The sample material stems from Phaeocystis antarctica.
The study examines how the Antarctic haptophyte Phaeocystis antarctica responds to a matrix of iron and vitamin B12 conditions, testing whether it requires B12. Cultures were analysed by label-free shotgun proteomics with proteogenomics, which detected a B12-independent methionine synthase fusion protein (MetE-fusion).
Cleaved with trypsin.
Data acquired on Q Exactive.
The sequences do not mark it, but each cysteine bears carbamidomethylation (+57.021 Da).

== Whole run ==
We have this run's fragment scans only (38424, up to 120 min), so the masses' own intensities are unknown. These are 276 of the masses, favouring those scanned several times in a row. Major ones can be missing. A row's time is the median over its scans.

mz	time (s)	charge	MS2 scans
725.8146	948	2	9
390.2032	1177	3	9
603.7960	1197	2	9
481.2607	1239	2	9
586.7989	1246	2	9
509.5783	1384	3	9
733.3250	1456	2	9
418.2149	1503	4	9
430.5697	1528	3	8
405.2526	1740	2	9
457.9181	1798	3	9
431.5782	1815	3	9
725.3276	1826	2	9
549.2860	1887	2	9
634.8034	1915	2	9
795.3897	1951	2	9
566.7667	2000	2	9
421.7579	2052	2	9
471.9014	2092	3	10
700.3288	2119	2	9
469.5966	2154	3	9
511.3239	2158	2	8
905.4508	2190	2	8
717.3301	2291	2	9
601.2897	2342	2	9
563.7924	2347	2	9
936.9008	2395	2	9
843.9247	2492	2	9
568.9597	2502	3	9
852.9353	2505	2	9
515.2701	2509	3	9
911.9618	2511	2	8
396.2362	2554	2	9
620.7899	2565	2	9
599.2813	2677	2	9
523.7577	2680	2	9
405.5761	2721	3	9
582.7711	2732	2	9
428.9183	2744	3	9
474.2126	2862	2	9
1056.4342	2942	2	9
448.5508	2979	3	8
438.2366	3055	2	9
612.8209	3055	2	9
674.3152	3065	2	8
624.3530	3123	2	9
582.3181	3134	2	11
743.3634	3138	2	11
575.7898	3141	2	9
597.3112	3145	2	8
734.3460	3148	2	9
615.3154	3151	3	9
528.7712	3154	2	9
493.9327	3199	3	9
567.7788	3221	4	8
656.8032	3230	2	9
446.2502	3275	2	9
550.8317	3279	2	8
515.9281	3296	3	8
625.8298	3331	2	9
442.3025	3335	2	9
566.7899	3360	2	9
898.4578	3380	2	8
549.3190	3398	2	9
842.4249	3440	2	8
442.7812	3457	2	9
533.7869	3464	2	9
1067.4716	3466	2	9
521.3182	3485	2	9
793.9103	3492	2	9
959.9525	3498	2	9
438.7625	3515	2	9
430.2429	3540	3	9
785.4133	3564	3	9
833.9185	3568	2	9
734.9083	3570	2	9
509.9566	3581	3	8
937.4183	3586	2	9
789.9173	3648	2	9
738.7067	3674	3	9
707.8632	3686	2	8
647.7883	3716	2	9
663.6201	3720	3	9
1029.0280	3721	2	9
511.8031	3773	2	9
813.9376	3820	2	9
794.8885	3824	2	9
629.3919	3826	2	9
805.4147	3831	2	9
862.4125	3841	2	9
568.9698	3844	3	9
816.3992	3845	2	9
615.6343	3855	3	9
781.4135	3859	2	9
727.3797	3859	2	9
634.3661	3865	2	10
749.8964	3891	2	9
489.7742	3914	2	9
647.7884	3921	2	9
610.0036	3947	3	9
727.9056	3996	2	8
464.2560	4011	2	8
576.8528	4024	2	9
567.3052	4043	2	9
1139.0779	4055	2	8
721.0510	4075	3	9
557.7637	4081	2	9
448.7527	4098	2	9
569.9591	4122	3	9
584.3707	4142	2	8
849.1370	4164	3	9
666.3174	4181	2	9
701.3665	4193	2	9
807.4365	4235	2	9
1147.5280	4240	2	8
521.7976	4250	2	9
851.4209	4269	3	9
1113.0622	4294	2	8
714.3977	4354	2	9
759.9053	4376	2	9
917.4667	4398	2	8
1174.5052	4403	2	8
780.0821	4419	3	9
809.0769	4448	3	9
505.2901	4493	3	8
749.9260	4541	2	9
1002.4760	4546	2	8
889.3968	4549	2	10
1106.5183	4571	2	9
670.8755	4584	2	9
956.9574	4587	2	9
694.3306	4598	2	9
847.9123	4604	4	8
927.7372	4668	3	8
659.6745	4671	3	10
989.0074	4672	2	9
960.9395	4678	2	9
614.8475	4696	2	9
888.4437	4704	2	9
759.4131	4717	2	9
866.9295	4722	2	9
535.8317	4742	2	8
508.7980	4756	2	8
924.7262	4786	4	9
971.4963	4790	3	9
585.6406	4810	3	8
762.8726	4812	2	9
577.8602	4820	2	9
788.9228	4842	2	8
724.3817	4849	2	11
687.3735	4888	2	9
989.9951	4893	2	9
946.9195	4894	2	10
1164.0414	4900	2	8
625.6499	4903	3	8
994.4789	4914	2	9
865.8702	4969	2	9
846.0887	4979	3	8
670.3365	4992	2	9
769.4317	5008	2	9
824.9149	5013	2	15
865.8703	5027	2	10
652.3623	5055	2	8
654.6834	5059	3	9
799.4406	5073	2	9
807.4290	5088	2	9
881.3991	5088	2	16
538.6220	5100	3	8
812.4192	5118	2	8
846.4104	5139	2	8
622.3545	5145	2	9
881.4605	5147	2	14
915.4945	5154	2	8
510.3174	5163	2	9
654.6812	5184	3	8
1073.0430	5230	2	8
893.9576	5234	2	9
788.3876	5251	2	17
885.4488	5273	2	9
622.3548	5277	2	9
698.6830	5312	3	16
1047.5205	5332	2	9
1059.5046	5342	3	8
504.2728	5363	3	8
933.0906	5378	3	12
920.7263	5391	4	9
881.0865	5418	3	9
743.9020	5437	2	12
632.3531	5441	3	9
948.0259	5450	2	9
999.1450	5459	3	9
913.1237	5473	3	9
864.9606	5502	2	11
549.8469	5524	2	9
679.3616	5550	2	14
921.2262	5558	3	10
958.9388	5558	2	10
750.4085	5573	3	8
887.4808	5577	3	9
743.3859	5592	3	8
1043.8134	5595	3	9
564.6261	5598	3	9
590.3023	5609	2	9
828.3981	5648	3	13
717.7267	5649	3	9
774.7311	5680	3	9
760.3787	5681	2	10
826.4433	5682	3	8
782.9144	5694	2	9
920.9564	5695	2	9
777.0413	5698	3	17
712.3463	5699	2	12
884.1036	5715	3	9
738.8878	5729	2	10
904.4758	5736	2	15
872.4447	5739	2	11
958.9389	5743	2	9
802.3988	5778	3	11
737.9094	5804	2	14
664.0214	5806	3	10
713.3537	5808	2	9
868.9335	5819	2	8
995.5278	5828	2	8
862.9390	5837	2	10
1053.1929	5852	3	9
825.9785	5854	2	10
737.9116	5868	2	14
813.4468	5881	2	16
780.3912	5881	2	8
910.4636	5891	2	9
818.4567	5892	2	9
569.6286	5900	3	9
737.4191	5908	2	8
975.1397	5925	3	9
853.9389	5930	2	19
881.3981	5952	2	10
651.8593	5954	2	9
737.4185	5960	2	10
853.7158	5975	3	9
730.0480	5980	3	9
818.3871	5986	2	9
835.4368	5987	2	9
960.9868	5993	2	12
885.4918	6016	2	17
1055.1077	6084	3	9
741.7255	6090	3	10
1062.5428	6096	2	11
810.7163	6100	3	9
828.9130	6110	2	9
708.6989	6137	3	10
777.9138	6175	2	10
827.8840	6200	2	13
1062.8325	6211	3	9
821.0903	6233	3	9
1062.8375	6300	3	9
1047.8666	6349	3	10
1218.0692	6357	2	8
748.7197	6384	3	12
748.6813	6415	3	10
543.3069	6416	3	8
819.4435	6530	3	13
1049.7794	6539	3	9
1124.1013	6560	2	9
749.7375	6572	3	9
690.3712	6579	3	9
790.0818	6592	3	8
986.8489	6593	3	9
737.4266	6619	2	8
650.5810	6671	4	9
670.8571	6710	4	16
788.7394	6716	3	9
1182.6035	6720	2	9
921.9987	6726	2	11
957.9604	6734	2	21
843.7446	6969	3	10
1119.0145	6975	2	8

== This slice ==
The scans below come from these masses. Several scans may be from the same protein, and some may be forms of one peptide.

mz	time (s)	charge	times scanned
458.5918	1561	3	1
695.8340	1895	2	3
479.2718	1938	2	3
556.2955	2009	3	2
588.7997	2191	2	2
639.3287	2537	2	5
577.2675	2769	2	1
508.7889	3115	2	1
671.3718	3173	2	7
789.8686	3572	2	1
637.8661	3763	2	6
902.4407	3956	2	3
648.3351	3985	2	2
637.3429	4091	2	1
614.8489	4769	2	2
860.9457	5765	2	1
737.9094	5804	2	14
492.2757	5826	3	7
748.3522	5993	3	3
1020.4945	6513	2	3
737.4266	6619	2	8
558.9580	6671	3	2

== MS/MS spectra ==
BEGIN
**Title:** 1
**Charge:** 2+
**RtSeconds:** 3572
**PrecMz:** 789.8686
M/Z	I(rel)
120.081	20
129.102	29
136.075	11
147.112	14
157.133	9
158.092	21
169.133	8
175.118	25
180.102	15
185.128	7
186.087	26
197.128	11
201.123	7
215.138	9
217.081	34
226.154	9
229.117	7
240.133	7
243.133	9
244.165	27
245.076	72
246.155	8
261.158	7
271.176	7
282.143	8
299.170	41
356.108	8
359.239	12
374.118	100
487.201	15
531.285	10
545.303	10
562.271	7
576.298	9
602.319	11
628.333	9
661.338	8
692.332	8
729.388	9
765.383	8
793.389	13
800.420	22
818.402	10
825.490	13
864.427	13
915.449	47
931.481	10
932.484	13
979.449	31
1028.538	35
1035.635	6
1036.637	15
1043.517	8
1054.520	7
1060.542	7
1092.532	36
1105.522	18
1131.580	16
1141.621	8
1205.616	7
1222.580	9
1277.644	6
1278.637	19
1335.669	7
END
Best match: DEEIIDATM(+15.99)GELAR - very high, 99%
What each peak is:
ion	m/z
y1-NH3	158.092
y1	175.118
a2	217.081
b2	245.076
y2	246.155
b3-H2O	356.108
y3	359.239
b3	374.118
b4	487.201
y5	545.303
y6	692.332
y7-CH4SO	729.388
y7	793.389
y8-CH4SO	800.420
y8	864.427
y9-CH4SO	915.449
y9	979.449
y10-CH4SO	1028.538
y10	1092.532
y11-CH4SO	1141.621
y11	1205.616
Probable co-eluting peptide: NALFAQLNQGGDVTK (2+, m/z 788.41): y1 147.112, b2 186.087, b3 299.170, y6 576.298, y8 818.402, y9 931.481, y12 1277.644

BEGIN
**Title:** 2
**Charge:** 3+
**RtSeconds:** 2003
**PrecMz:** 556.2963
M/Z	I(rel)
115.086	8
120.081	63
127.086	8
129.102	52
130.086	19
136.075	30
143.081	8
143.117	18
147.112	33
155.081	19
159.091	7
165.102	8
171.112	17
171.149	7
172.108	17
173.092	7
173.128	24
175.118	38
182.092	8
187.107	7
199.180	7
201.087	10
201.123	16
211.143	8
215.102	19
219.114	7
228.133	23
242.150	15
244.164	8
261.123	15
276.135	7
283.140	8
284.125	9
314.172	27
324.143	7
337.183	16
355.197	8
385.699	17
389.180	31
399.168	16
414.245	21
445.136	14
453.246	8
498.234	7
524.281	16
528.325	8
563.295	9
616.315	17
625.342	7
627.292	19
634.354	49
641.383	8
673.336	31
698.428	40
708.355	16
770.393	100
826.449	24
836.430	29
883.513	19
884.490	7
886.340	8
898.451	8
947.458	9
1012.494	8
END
Best match: QATVAALNQPPHYTR - high, 90%
What each peak is:
ion	m/z
imm Y	136.075
a2	172.108
y1	175.118
b2-H2O	182.092
int(VAA)	242.150
b3-H2O	283.140
b3-NH3	284.125
y6²⁺	385.699
b5-H2O	453.246
y8-NH3²⁺	498.234
b6-H2O	524.281
y9²⁺	563.295
y5	673.336
y6	770.393
y7	898.451
y8	1012.494

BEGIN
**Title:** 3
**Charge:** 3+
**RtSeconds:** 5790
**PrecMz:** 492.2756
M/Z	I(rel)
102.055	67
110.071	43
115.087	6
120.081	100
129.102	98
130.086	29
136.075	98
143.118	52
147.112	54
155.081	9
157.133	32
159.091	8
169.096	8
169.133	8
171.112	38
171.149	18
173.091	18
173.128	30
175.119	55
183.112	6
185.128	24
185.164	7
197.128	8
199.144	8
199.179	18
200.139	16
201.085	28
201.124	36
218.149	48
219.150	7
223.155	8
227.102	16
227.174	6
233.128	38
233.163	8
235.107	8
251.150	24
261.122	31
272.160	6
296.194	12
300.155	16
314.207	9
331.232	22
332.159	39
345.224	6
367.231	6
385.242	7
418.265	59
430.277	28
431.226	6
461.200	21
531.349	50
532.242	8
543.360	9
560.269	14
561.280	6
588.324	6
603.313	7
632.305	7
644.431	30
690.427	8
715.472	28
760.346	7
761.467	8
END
Best match: VAEPYAEALLSLAK - very high, 99%
What each peak is:
ion	m/z
imm E	102.055
y1-H2O	129.102
y1-NH3	130.086
imm Y	136.075
a2	143.118
y1	147.112
b2	171.112
y2-H2O	200.139
y2-NH3	201.124
y2	218.149
a3	272.160
b3	300.155
y3-NH3	314.207
y3	331.232
int(PYA)	332.159
int(ALLS)	385.242
y4	418.265
int(AEPY)	461.200
y5	531.349
int(PYAEA)	532.242
b5	560.269
y6	644.431
y7	715.472
b7	760.346

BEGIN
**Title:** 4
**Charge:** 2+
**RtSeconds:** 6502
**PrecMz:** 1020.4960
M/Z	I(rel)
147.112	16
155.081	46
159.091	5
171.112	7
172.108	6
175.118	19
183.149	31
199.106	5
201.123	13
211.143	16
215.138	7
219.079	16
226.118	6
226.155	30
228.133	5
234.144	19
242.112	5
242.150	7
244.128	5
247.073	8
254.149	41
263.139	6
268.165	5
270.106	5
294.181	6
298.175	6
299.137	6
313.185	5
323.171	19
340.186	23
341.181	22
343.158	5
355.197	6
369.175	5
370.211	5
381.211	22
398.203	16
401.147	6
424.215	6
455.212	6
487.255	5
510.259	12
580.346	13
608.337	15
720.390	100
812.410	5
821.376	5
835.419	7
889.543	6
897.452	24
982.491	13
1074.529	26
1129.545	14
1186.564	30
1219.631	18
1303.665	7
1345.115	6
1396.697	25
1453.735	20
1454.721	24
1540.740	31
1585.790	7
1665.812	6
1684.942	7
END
Best match: DMPGVSGPIGFFDPLEFSK - very high, 99%
What each peak is:
ion	m/z
y1	147.112
a2	219.079
int(GVS-H2O)	226.118
y2	234.144
int(SGP)	242.112
int(GVS)	244.128
b2	247.073
int(PGV)	254.149
int(GPI)	268.165
int(PLE)	340.186
int(PGVS)	341.181
int(SGPI)	355.197
y3	381.211
int(PGVSG)	398.203
b4	401.147
int(DPLE)	455.212
int(PLEF)	487.255
y4	510.259
y6	720.390
y7	835.419
y17²⁺	897.452
y8	982.491
y9	1129.545
y10	1186.564
y12	1396.697
y13	1453.735
y14	1540.740

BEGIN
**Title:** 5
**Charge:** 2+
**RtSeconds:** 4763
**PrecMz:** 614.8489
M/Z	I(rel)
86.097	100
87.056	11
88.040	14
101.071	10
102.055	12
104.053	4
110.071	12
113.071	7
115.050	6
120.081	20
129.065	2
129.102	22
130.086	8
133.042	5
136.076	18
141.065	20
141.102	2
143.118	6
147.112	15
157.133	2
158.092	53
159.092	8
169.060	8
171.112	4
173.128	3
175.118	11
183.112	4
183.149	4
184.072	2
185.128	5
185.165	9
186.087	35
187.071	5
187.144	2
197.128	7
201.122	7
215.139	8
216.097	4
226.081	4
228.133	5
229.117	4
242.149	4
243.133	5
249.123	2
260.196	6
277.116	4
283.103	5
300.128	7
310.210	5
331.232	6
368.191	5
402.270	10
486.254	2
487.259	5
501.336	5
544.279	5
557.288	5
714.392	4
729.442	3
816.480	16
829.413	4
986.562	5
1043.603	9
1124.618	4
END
Best match: no peptide assigned

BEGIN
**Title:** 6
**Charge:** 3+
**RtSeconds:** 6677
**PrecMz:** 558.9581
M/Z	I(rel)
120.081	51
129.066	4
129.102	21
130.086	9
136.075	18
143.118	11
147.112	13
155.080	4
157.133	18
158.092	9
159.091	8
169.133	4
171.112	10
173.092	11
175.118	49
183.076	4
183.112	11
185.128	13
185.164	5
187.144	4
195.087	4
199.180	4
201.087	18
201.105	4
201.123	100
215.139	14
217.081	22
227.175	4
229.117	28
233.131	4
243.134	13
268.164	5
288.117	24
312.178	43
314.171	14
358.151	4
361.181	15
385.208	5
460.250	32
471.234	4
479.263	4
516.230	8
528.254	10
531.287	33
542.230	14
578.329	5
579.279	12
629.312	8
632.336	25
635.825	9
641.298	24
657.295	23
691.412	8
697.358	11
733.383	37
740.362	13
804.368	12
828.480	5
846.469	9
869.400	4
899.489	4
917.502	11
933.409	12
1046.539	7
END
Best match: DLSEAIEALTTAVADR - very high, 99%
What each peak is:
ion	m/z
y1-NH3	158.092
y1	175.118
a2	201.123
b2	229.117
int(SEA)	288.117
int(EAI)	314.171
y3	361.181
int(AIEA)	385.208
y4	460.250
b5	516.230
y5	531.287
b6	629.312
y6	632.336
y7	733.383
y8	846.469
y9-H2O	899.489
y9	917.502
y10	1046.539

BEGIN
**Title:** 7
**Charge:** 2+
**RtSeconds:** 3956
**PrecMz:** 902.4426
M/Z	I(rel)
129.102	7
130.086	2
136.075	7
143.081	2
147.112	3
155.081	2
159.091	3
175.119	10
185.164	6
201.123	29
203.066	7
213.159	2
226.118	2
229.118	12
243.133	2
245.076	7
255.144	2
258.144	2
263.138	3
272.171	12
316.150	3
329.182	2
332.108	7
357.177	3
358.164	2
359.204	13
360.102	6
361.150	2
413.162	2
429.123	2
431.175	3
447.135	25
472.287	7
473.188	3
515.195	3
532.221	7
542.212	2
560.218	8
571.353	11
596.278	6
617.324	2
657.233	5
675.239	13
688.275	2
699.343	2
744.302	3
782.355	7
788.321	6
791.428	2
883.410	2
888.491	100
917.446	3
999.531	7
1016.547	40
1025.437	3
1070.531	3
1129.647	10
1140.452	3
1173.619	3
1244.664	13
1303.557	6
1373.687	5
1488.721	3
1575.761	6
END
Best match: DISDEDIQPGYVLSPR - very high, 99%
What each peak is:
ion	m/z
imm Y	136.075
int(PG)	155.081
y1	175.119
int(VL-CO)	185.164
a2	201.123
int(SD)	203.066
int(VL)	213.159
int(QP)	226.118
b2	229.118
int(DE)	245.076
y2-NH3	255.144
int(YV)	263.138
y2	272.171
b3	316.150
int(SDE)	332.108
int(DIQ)	357.177
y3	359.204
int(DED)	360.102
b4-H2O	413.162
b4	431.175
int(SDED)	447.135
y4	472.287
int(DEDI)	473.188
a5	532.221
b5-H2O	542.212
b5	560.218
y5	571.353
int(PGYVLS)	617.324
b6-H2O	657.233
b6	675.239
b7	788.321
y7	791.428
y8	888.491
y9-NH3	999.531
y9	1016.547
y10	1129.647
y11	1244.664
y12	1373.687
y13	1488.721
y14	1575.761

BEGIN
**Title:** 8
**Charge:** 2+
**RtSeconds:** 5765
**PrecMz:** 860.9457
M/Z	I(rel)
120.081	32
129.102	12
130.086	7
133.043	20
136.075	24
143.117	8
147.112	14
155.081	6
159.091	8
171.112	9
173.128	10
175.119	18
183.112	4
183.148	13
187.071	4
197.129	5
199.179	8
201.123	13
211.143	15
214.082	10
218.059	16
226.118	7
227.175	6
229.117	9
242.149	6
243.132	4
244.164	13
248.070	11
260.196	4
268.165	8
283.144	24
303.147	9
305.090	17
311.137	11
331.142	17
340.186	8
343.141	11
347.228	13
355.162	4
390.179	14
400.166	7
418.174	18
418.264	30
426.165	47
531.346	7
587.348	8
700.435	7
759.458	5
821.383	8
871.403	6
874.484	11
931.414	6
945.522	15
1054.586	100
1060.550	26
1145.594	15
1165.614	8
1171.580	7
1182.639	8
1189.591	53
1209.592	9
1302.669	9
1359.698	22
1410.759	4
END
Best match: FYDLQPQEIGELIR - very high, 99%
What each peak is:
ion	m/z
imm F	120.081
imm Y	136.075
y1	175.119
a2	283.144
b2	311.137
int(PQE)	355.162
b3	426.165
y5	587.348
y6	700.435
y9	1054.586
y10-NH3	1165.614
y10	1182.639
y12	1410.759

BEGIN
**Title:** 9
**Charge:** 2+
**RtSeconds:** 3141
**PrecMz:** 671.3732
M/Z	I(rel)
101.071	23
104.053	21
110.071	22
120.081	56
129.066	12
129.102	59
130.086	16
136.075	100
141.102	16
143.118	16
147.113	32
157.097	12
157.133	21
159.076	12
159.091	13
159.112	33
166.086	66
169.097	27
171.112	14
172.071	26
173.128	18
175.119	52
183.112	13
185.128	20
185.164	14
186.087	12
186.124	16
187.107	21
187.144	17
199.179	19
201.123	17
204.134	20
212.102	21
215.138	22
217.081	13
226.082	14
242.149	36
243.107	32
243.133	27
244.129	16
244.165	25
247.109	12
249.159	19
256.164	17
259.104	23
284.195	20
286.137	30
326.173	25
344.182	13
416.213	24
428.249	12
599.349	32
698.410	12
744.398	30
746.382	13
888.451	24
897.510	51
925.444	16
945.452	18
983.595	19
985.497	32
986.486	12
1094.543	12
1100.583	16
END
Best match: LGILGNTSVAPDGK - high, 90%
What each peak is:
ion	m/z
y1-H2O	129.102
y1-NH3	130.086
a2	143.118
y1	147.113
b2	171.112
y2-H2O	186.124
y2-NH3	187.107
y2	204.134
b3	284.195
y4	416.213
y10	945.452

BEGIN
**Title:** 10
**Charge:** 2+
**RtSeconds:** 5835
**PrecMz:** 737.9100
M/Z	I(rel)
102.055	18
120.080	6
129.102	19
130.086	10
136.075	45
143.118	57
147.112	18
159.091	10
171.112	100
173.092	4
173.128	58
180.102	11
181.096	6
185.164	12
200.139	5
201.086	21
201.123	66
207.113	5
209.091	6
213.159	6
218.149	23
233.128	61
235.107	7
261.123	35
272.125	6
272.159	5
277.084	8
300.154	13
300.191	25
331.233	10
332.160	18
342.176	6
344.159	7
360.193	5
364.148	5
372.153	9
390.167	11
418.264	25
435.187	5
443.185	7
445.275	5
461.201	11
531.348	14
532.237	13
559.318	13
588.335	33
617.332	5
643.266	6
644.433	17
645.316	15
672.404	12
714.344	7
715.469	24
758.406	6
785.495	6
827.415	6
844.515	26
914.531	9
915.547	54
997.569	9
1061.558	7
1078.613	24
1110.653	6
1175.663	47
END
Same neutral mass as scan 3, at another charge. Recurring here: that scan's b3, y1, y2, y3, y4, y5, y6 and y7.
Best match: VAEPYAEALLSLAK - very high, 99%
What each peak is:
ion	m/z
imm E	102.055
y1-H2O	129.102
y1-NH3	130.086
imm Y	136.075
a2	143.118
y1	147.112
b2	171.112
int(AE-CO)	173.092
y2-H2O	200.139
int(AE)	201.086
y2-NH3	201.123
int(YA-CO)	207.113
y2	218.149
int(PY-CO)	233.128
int(YA)	235.107
int(PY)	261.123
int(AEA)	272.125
a3	272.159
b3	300.154
y3	331.233
int(PYA)	332.160
int(YAE)	364.148
int(EPY-H2O)	372.153
int(EPY)	390.167
y4	418.264
int(YAEA)	435.187
int(AEPY)	461.201
y5	531.348
int(PYAEA)	532.237
y11²⁺	588.335
y6	644.433
y7	715.469
y8	844.515
y9	915.547
y10	1078.613
y11	1175.663

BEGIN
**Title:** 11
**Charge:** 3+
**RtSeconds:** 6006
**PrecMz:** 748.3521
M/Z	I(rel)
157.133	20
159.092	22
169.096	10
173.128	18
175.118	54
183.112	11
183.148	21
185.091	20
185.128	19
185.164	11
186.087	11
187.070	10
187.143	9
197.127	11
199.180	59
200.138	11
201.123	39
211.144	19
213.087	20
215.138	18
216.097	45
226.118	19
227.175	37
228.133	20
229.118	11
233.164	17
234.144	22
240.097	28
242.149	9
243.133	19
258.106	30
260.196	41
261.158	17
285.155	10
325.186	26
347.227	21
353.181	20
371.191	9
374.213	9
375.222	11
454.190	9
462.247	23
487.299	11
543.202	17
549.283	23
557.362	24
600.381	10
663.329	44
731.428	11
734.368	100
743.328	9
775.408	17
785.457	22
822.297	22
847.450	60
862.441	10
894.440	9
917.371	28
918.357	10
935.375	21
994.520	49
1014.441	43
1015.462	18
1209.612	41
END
Best match: ETTNDM(+15.99)NIVSQFLANSSDLK - very high, 99%
What each peak is:
ion	m/z
b2-H2O	213.087
y2	260.196
y3	375.222
b5-H2O	543.202
y5	549.283
y6	663.329
y7	734.368
b7	822.297
y8	847.450
b8-H2O	917.371
b8-NH3	918.357
b8	935.375
y9	994.520
y11	1209.612

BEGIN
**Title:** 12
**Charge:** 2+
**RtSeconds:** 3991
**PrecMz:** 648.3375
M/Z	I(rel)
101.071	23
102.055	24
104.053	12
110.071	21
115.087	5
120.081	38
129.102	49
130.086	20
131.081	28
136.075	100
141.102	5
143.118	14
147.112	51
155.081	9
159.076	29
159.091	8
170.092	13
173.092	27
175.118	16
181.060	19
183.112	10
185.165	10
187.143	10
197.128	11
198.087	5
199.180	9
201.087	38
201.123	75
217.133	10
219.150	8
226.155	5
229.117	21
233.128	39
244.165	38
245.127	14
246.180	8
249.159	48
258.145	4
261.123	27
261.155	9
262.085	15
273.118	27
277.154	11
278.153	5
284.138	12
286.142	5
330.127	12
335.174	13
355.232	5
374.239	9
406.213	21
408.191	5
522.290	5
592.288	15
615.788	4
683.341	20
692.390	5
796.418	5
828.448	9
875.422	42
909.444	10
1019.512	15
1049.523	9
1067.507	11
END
Best match: YLGSMEGAILGGK - high, 90%
What each peak is:
ion	m/z
imm E	102.055
imm M	104.053
y1-H2O	129.102
y1-NH3	130.086
imm Y	136.075
y1	147.112
a2	249.159
int(LGS)	258.145
y3	261.155
b2	277.154
int(GAIL)	355.232
y4	374.239
y11	1019.512
Probable co-eluting peptide: SANM(+15.99)PWWAGMK (2+, m/z 647.79): b2 159.076, b3 273.118, y2 278.153, y3 335.174, y4 406.213, y5 592.288, y7 875.422

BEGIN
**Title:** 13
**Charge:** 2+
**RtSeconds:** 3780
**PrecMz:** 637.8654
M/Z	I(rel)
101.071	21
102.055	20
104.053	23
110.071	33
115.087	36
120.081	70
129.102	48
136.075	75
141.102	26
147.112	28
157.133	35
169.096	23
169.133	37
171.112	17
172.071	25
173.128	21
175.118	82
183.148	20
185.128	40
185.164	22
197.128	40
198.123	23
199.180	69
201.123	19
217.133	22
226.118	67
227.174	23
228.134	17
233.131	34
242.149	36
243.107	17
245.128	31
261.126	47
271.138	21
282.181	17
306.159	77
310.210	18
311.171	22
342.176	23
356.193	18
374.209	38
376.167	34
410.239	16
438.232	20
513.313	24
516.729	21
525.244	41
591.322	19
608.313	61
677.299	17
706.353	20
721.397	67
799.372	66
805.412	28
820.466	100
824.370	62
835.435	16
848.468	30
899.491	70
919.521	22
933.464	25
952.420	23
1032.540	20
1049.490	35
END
Best match: LAGNVVLGTAGFR - very high, 99%
What each peak is:
ion	m/z
imm F	120.081
a2	157.133
y1	175.118
b2	185.128
b3	242.149
int(AGN)	243.107
int(GNV)	271.138
int(AGNV)	342.176
b4	356.193
b5-NH3	438.232
y6	608.313
y7	721.397
y8	820.466

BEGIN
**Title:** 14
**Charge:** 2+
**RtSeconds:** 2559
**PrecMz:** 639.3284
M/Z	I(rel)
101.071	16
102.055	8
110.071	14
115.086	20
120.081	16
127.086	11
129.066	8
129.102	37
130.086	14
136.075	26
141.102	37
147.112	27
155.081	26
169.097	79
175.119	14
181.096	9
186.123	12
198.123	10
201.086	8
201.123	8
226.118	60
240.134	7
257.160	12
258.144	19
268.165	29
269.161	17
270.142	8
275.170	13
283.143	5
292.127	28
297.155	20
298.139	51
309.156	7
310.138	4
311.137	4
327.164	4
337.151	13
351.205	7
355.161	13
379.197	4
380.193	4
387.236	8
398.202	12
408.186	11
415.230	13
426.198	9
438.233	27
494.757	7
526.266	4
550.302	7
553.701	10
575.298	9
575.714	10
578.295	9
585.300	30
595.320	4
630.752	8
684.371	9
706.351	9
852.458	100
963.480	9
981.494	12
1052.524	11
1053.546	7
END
Best match: AGPAEPAVFYQK - very high, 99%
What each peak is:
ion	m/z
a2	101.071
imm E	102.055
imm F	120.081
int(GP-CO)	127.086
b2	129.066
y1-H2O	129.102
y1-NH3	130.086
imm Y	136.075
int(PA-CO)	141.102
y1	147.112
int(GP)	155.081
int(PA)	169.097
a3	198.123
int(AE)	201.086
b3	226.118
y2-H2O	257.160
y2-NH3	258.144
int(PAV)	268.165
a4	269.161
y2	275.170
int(FY-CO)	283.143
int(YQ)	292.127
b4	297.155
int(PAE)	298.139
int(FY)	311.137
int(GPAE)	355.161
a5	398.202
b5-H2O	408.186
int(PAVF)	415.230
b5	426.198
y3	438.233
y10²⁺	575.298
int(PAVFY)	578.295
y4	585.300
y5	684.371
int(PAVFYQ)	706.351
y7	852.458
y8-H2O	963.480
y8	981.494

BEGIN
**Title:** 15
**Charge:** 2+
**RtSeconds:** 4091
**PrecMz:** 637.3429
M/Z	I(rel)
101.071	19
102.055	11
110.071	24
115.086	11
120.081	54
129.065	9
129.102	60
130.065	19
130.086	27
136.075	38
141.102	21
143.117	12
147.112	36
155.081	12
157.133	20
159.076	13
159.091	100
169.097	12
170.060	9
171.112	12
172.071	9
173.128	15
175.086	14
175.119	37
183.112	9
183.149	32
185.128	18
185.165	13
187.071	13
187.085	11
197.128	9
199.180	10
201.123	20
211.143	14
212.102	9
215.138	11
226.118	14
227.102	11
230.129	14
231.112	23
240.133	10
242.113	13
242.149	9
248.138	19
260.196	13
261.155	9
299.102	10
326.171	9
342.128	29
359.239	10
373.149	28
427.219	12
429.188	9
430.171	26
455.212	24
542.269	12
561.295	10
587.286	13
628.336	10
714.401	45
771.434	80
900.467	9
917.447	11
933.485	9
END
Best match: QFNGIPEDIIK - high, 90%
What each peak is:
ion	m/z
a1	101.071
imm E	102.055
imm F	120.081
y1-H2O	129.102
y1-NH3	130.086
y1	147.112
a2	248.138
y2	260.196
int(PED)	342.128
b3-NH3	373.149
b4-H2O	429.188
b4-NH3	430.171
int(IPED)	455.212
b5-H2O	542.269
prec-H2O²⁺	628.336
y6	714.401

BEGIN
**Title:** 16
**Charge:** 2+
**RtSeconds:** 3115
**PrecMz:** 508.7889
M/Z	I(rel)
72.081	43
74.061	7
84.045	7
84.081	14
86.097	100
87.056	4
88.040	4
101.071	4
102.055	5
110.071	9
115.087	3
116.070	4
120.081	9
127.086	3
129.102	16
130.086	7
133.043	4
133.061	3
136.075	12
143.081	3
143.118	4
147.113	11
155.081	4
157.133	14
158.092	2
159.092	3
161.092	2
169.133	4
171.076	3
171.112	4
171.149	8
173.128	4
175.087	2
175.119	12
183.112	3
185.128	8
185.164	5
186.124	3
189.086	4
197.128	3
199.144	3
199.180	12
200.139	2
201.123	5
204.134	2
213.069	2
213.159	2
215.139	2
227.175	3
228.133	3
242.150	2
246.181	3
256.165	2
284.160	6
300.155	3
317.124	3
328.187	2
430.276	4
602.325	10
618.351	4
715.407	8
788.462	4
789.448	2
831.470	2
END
Best match: no confident match

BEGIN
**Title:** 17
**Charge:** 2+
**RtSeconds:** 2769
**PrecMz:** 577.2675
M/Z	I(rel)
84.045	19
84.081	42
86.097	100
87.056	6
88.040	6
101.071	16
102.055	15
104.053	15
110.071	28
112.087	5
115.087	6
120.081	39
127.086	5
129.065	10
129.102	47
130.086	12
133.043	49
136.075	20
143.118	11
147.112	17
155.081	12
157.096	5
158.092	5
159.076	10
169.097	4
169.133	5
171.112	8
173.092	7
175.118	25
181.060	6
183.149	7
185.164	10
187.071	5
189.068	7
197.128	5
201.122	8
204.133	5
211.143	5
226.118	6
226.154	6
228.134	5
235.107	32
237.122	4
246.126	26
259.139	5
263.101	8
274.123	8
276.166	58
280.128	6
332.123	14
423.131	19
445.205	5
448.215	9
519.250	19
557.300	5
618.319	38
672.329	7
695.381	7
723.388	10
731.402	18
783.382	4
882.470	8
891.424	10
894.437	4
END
Best match: DFCIVAGDTR - very high, 99%
What each peak is:
ion	m/z
imm L/I	86.097
a1	88.040
int(AG-CO)	101.071
imm R-NH3	112.087
imm F	120.081
int(AG)	129.065
imm C(cam)	133.043
int(VA-CO)	143.118
y1-NH3	158.092
int(VA)	171.112
y1	175.118
int(VAG)	228.134
a2	235.107
int(CI-CO)	246.126
y2-NH3	259.139
b2	263.101
int(CI)	274.123
y2	276.166
b3	423.131
y4	448.215
y5	519.250
y6	618.319
y7	731.402
y8	891.424

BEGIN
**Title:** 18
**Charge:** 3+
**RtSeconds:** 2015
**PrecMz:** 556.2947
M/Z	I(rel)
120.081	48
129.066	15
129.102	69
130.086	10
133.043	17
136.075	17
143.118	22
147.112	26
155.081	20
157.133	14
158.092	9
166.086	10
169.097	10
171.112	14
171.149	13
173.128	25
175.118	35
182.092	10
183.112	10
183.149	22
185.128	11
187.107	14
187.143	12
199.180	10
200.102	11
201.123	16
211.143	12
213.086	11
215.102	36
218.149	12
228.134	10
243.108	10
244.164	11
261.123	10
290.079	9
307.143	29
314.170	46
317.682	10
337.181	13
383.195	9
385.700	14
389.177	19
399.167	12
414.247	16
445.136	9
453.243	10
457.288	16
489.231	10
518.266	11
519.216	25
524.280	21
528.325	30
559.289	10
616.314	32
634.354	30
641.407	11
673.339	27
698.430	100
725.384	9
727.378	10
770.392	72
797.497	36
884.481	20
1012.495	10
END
Same precursor as scan 2 and at about the same time. The peaks in common include scan 2's y1, y5, y6, y6²⁺ and y8.
Best match: QATVAALNQPPHYTR - high, 90%
What each peak is:
ion	m/z
imm Y	136.075
y1-NH3	158.092
y1	175.118
b2-H2O	182.092
b2	200.102
b4-NH3	383.195
y6²⁺	385.700
b5-H2O	453.243
b6-H2O	524.280
y5	673.339
y13-H2O²⁺	725.384
y6	770.392
y8	1012.495

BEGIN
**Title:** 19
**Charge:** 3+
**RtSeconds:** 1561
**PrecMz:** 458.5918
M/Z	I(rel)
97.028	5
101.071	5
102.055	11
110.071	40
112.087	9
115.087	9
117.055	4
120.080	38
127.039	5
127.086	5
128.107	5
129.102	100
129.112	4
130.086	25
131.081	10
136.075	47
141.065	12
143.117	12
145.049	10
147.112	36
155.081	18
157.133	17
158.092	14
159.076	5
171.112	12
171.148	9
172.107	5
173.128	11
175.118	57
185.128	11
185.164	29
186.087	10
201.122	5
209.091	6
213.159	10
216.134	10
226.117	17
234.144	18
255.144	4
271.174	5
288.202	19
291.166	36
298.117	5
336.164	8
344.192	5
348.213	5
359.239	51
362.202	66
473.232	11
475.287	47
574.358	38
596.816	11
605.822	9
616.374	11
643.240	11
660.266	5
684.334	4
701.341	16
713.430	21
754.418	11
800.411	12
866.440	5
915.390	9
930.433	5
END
Best match: IDKEGSAVVIAGSK - very high, 99%
What each peak is:
ion	m/z
imm E	102.055
y1-H2O	129.102
y1-NH3	130.086
y1	147.112
a2	201.122
y2-H2O	216.134
y2	234.144
y3	291.166
y4-H2O	344.192
y4	362.202
y5	475.287
y6	574.358
b13-NH3²⁺	605.822
b7	701.341
b8	800.411

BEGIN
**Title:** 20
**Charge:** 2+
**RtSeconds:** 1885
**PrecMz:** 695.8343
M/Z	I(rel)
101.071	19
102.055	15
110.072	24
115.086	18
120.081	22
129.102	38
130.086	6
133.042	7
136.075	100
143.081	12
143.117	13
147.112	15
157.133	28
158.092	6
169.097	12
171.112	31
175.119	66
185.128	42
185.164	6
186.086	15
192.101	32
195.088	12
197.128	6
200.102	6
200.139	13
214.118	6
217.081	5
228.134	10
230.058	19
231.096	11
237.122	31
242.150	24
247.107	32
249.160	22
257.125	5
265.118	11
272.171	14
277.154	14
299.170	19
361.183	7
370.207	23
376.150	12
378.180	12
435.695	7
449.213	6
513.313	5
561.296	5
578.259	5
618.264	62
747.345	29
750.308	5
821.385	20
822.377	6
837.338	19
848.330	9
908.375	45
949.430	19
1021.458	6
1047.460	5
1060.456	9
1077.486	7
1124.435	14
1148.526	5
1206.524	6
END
Best match: LAANSASDHVDYK - high, 85% or another sequence or form - very low, 15%
What each peak is:
ion	m/z
imm H	110.072
y1-H2O	129.102
y1-NH3	130.086
imm Y	136.075
y1	147.112
a2	157.133
b2	185.128
int(AAN)	257.125
b4	370.207
b10-NH3	949.430
y9	1021.458
y11	1206.524

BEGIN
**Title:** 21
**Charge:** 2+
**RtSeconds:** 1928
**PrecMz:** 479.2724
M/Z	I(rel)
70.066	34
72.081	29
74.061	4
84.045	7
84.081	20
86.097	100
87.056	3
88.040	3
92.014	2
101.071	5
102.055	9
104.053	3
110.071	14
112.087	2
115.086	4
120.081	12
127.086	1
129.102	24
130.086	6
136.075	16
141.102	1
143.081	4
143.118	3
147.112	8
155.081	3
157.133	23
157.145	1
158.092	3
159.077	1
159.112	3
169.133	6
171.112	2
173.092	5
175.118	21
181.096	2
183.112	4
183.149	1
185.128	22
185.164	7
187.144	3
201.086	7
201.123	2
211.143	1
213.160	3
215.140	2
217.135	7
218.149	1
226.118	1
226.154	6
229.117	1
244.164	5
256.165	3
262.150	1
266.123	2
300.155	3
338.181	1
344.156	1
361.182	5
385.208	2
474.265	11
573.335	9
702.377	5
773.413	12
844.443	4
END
Best match: LAAEVIADR - very high, 99%
What each peak is:
ion	m/z
imm V	72.081
imm E-H2O	84.045
imm L/I	86.097
imm D	88.040
imm E	102.055
imm R-NH3	112.087
int(AA-CO)	115.086
int(AA)	143.081
a2	157.133
y1-NH3	158.092
int(AE-CO)	173.092
y1	175.118
b2	185.128
int(VI-CO)	185.164
int(AE)	201.086
int(EV-CO)	201.123
int(VI)	213.160
int(EV)	229.117
b3	256.165
int(AEV)	300.155
y3-NH3	344.156
y3	361.182
b4	385.208
y4	474.265
y5	573.335
y6	702.377
y7	773.413
y8	844.443

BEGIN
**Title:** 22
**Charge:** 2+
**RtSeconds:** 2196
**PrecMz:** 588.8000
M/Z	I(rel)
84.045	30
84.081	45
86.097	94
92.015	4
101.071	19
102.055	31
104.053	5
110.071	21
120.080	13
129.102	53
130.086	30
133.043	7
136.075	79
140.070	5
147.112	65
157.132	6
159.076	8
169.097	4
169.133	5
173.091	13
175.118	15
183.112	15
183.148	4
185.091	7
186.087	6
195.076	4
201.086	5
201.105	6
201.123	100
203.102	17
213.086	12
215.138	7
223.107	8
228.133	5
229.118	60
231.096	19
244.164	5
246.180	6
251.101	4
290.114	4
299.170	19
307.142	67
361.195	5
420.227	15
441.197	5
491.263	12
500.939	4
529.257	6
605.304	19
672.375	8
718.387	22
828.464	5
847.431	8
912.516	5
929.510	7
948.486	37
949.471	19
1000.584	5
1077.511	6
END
Best match: VETELNAICK - very high, 99%
What each peak is:
ion	m/z
imm E-H2O	84.045
imm K-NH3	84.081
imm L/I	86.097
imm E	102.055
y1-H2O	129.102
y1-NH3	130.086
imm C(cam)	133.043
y1	147.112
int(NA)	186.087
a2	201.123
int(ET-CO)	203.102
int(ET-H2O)	213.086
int(LN)	228.133
b2	229.118
int(ET)	231.096
y2-NH3	290.114
int(LNA)	299.170
y2	307.142
y3	420.227
b4-H2O	441.197
y4	491.263
y5	605.304
y6	718.387
y7	847.431
y8	948.486
y9	1077.511

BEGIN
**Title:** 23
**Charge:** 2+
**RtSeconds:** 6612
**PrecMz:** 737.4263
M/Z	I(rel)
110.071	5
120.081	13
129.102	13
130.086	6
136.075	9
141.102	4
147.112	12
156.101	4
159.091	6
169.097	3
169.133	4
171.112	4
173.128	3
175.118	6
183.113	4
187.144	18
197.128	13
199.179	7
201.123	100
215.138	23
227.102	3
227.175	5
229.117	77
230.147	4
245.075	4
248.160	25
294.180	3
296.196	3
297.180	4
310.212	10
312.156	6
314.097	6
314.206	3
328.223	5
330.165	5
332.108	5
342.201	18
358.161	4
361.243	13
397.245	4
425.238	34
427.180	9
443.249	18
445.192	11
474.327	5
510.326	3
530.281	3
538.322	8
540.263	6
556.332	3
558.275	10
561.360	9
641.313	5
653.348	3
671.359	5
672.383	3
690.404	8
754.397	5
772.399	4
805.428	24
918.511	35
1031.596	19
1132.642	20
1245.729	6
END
Best match: DILTLLDESLITK - very high, 99%
What each peak is:
ion	m/z
y1-H2O	129.102
y1-NH3	130.086
y1	147.112
int(LT-CO)	187.144
int(LT-H2O)	197.128
int(IL-CO)	199.179
a2	201.123
int(LT)	215.138
int(IL)	227.175
b2	229.117
y2-H2O	230.147
int(DE)	245.075
y2	248.160
int(ILT-H2O)	310.212
int(ESL-H2O)	312.156
int(DES-H2O)	314.097
a3	314.206
int(ILT)	328.223
int(ESL)	330.165
int(DES)	332.108
b3	342.201
int(LDE)	358.161
y3	361.243
b4-H2O	425.238
b4	443.249
int(LDES)	445.192
y4	474.327
b5-H2O	538.322
b5	556.332
y5	561.360
y6	690.404
y7	805.428
y8	918.511
y9	1031.596
y10	1132.642
y11	1245.729

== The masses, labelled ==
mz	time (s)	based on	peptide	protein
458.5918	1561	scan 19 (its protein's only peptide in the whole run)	IDKEGSAVVIAGSK	protein disulfide-isomerase (A0A7S0DY73) (rests on one peptide)
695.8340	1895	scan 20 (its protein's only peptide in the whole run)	LAANSASDHVDYK	serine O-acetyltransferase (A0A7S0HF00) (rests on one peptide)
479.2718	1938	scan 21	LAAEVIADR	15-cis-phytoene desaturase, chloroplastic/chromoplastic (A0A7S0NFU5)
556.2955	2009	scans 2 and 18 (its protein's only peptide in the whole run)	QATVAALNQPPHYTR	Uncharacterized protein (A0A7S0EE06) (rests on one peptide)
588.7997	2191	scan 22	VETELNAICK	14-3-3 domain-containing protein (A0A7S0HLR5)
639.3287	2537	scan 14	AGPAEPAVFYQK	14-3-3 domain-containing protein (A0A7S0HLR5)
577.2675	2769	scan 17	DFCIVAGDTR	Proteasome subunit beta (A0A7S0NAI0)
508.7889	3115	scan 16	no label	-
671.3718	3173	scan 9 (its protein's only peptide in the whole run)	LGILGNTSVAPDGK	RRM domain-containing protein (A0A7S0HIV9) (rests on one peptide)
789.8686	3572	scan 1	DEEIIDATM(+15.99)GELAR	15-cis-phytoene desaturase, chloroplastic/chromoplastic (A0A7S0NFU5)
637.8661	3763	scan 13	LAGNVVLGTAGFR	Proteasome subunit beta (A0A7S0NAI0)
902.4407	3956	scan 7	DISDEDIQPGYVLSPR	Tr-type G domain-containing protein (A0A7S0DXT8)
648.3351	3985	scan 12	YLGSMEGAILGGK	15-cis-phytoene desaturase, chloroplastic/chromoplastic (A0A7S0NFU5)
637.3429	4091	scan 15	QFNGIPEDIIK	SEC63 domain-containing protein (A0A7S0HT05)
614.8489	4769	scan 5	no label	-
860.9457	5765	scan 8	FYDLQPQEIGELIR	SEC63 domain-containing protein (A0A7S0HT05)
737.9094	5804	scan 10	VAEPYAEALLSLAK	atpD
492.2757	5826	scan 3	VAEPYAEALLSLAK	atpD
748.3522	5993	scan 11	ETTNDM(+15.99)NIVSQFLANSSDLK	atpD
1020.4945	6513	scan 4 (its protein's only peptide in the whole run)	DMPGVSGPIGFFDPLEFSK	Uncharacterized protein (A0A7S0F3J5) (rests on one peptide)
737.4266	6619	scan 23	DILTLLDESLITK	14-3-3 domain-containing protein (A0A7S0HLR5)
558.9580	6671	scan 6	DLSEAIEALTTAVADR	Ribosome assembly protein 3 (A0A7S0F3A5)

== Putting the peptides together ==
- Scans 1, 12 and 21: 3 peptides of 15-cis-phytoene desaturase, chloroplastic/chromoplastic (PANT1444_LOCUS20777, A0A7S0NFU5). These scans cover residues 309-322 and 392-413 of its 492 residues.
- Scans 3, 10 and 11: 2 peptides of ATP synthase CF1 delta subunit (atpD, G9FIC3). These scans cover residues 8-21 and 28-47 of its 183 residues.
- Scans 8 and 15: 2 peptides of SEC63 domain-containing protein (PANT1444_LOCUS15775, A0A7S0HT05). These scans cover residues 60-70 and 82-95 of its 123 residues.
- Scans 13 and 17: 2 peptides of Proteasome subunit beta (PANT1444_LOCUS17339, A0A7S0NAI0). These scans cover residues 54-63 and 81-93 of its 253 residues.
- Scans 14, 22 and 23: 3 peptides of 14-3-3 domain-containing protein (PANT1444_LOCUS8585, A0A7S0HLR5). These scans cover residues 81-115 of its 228 residues.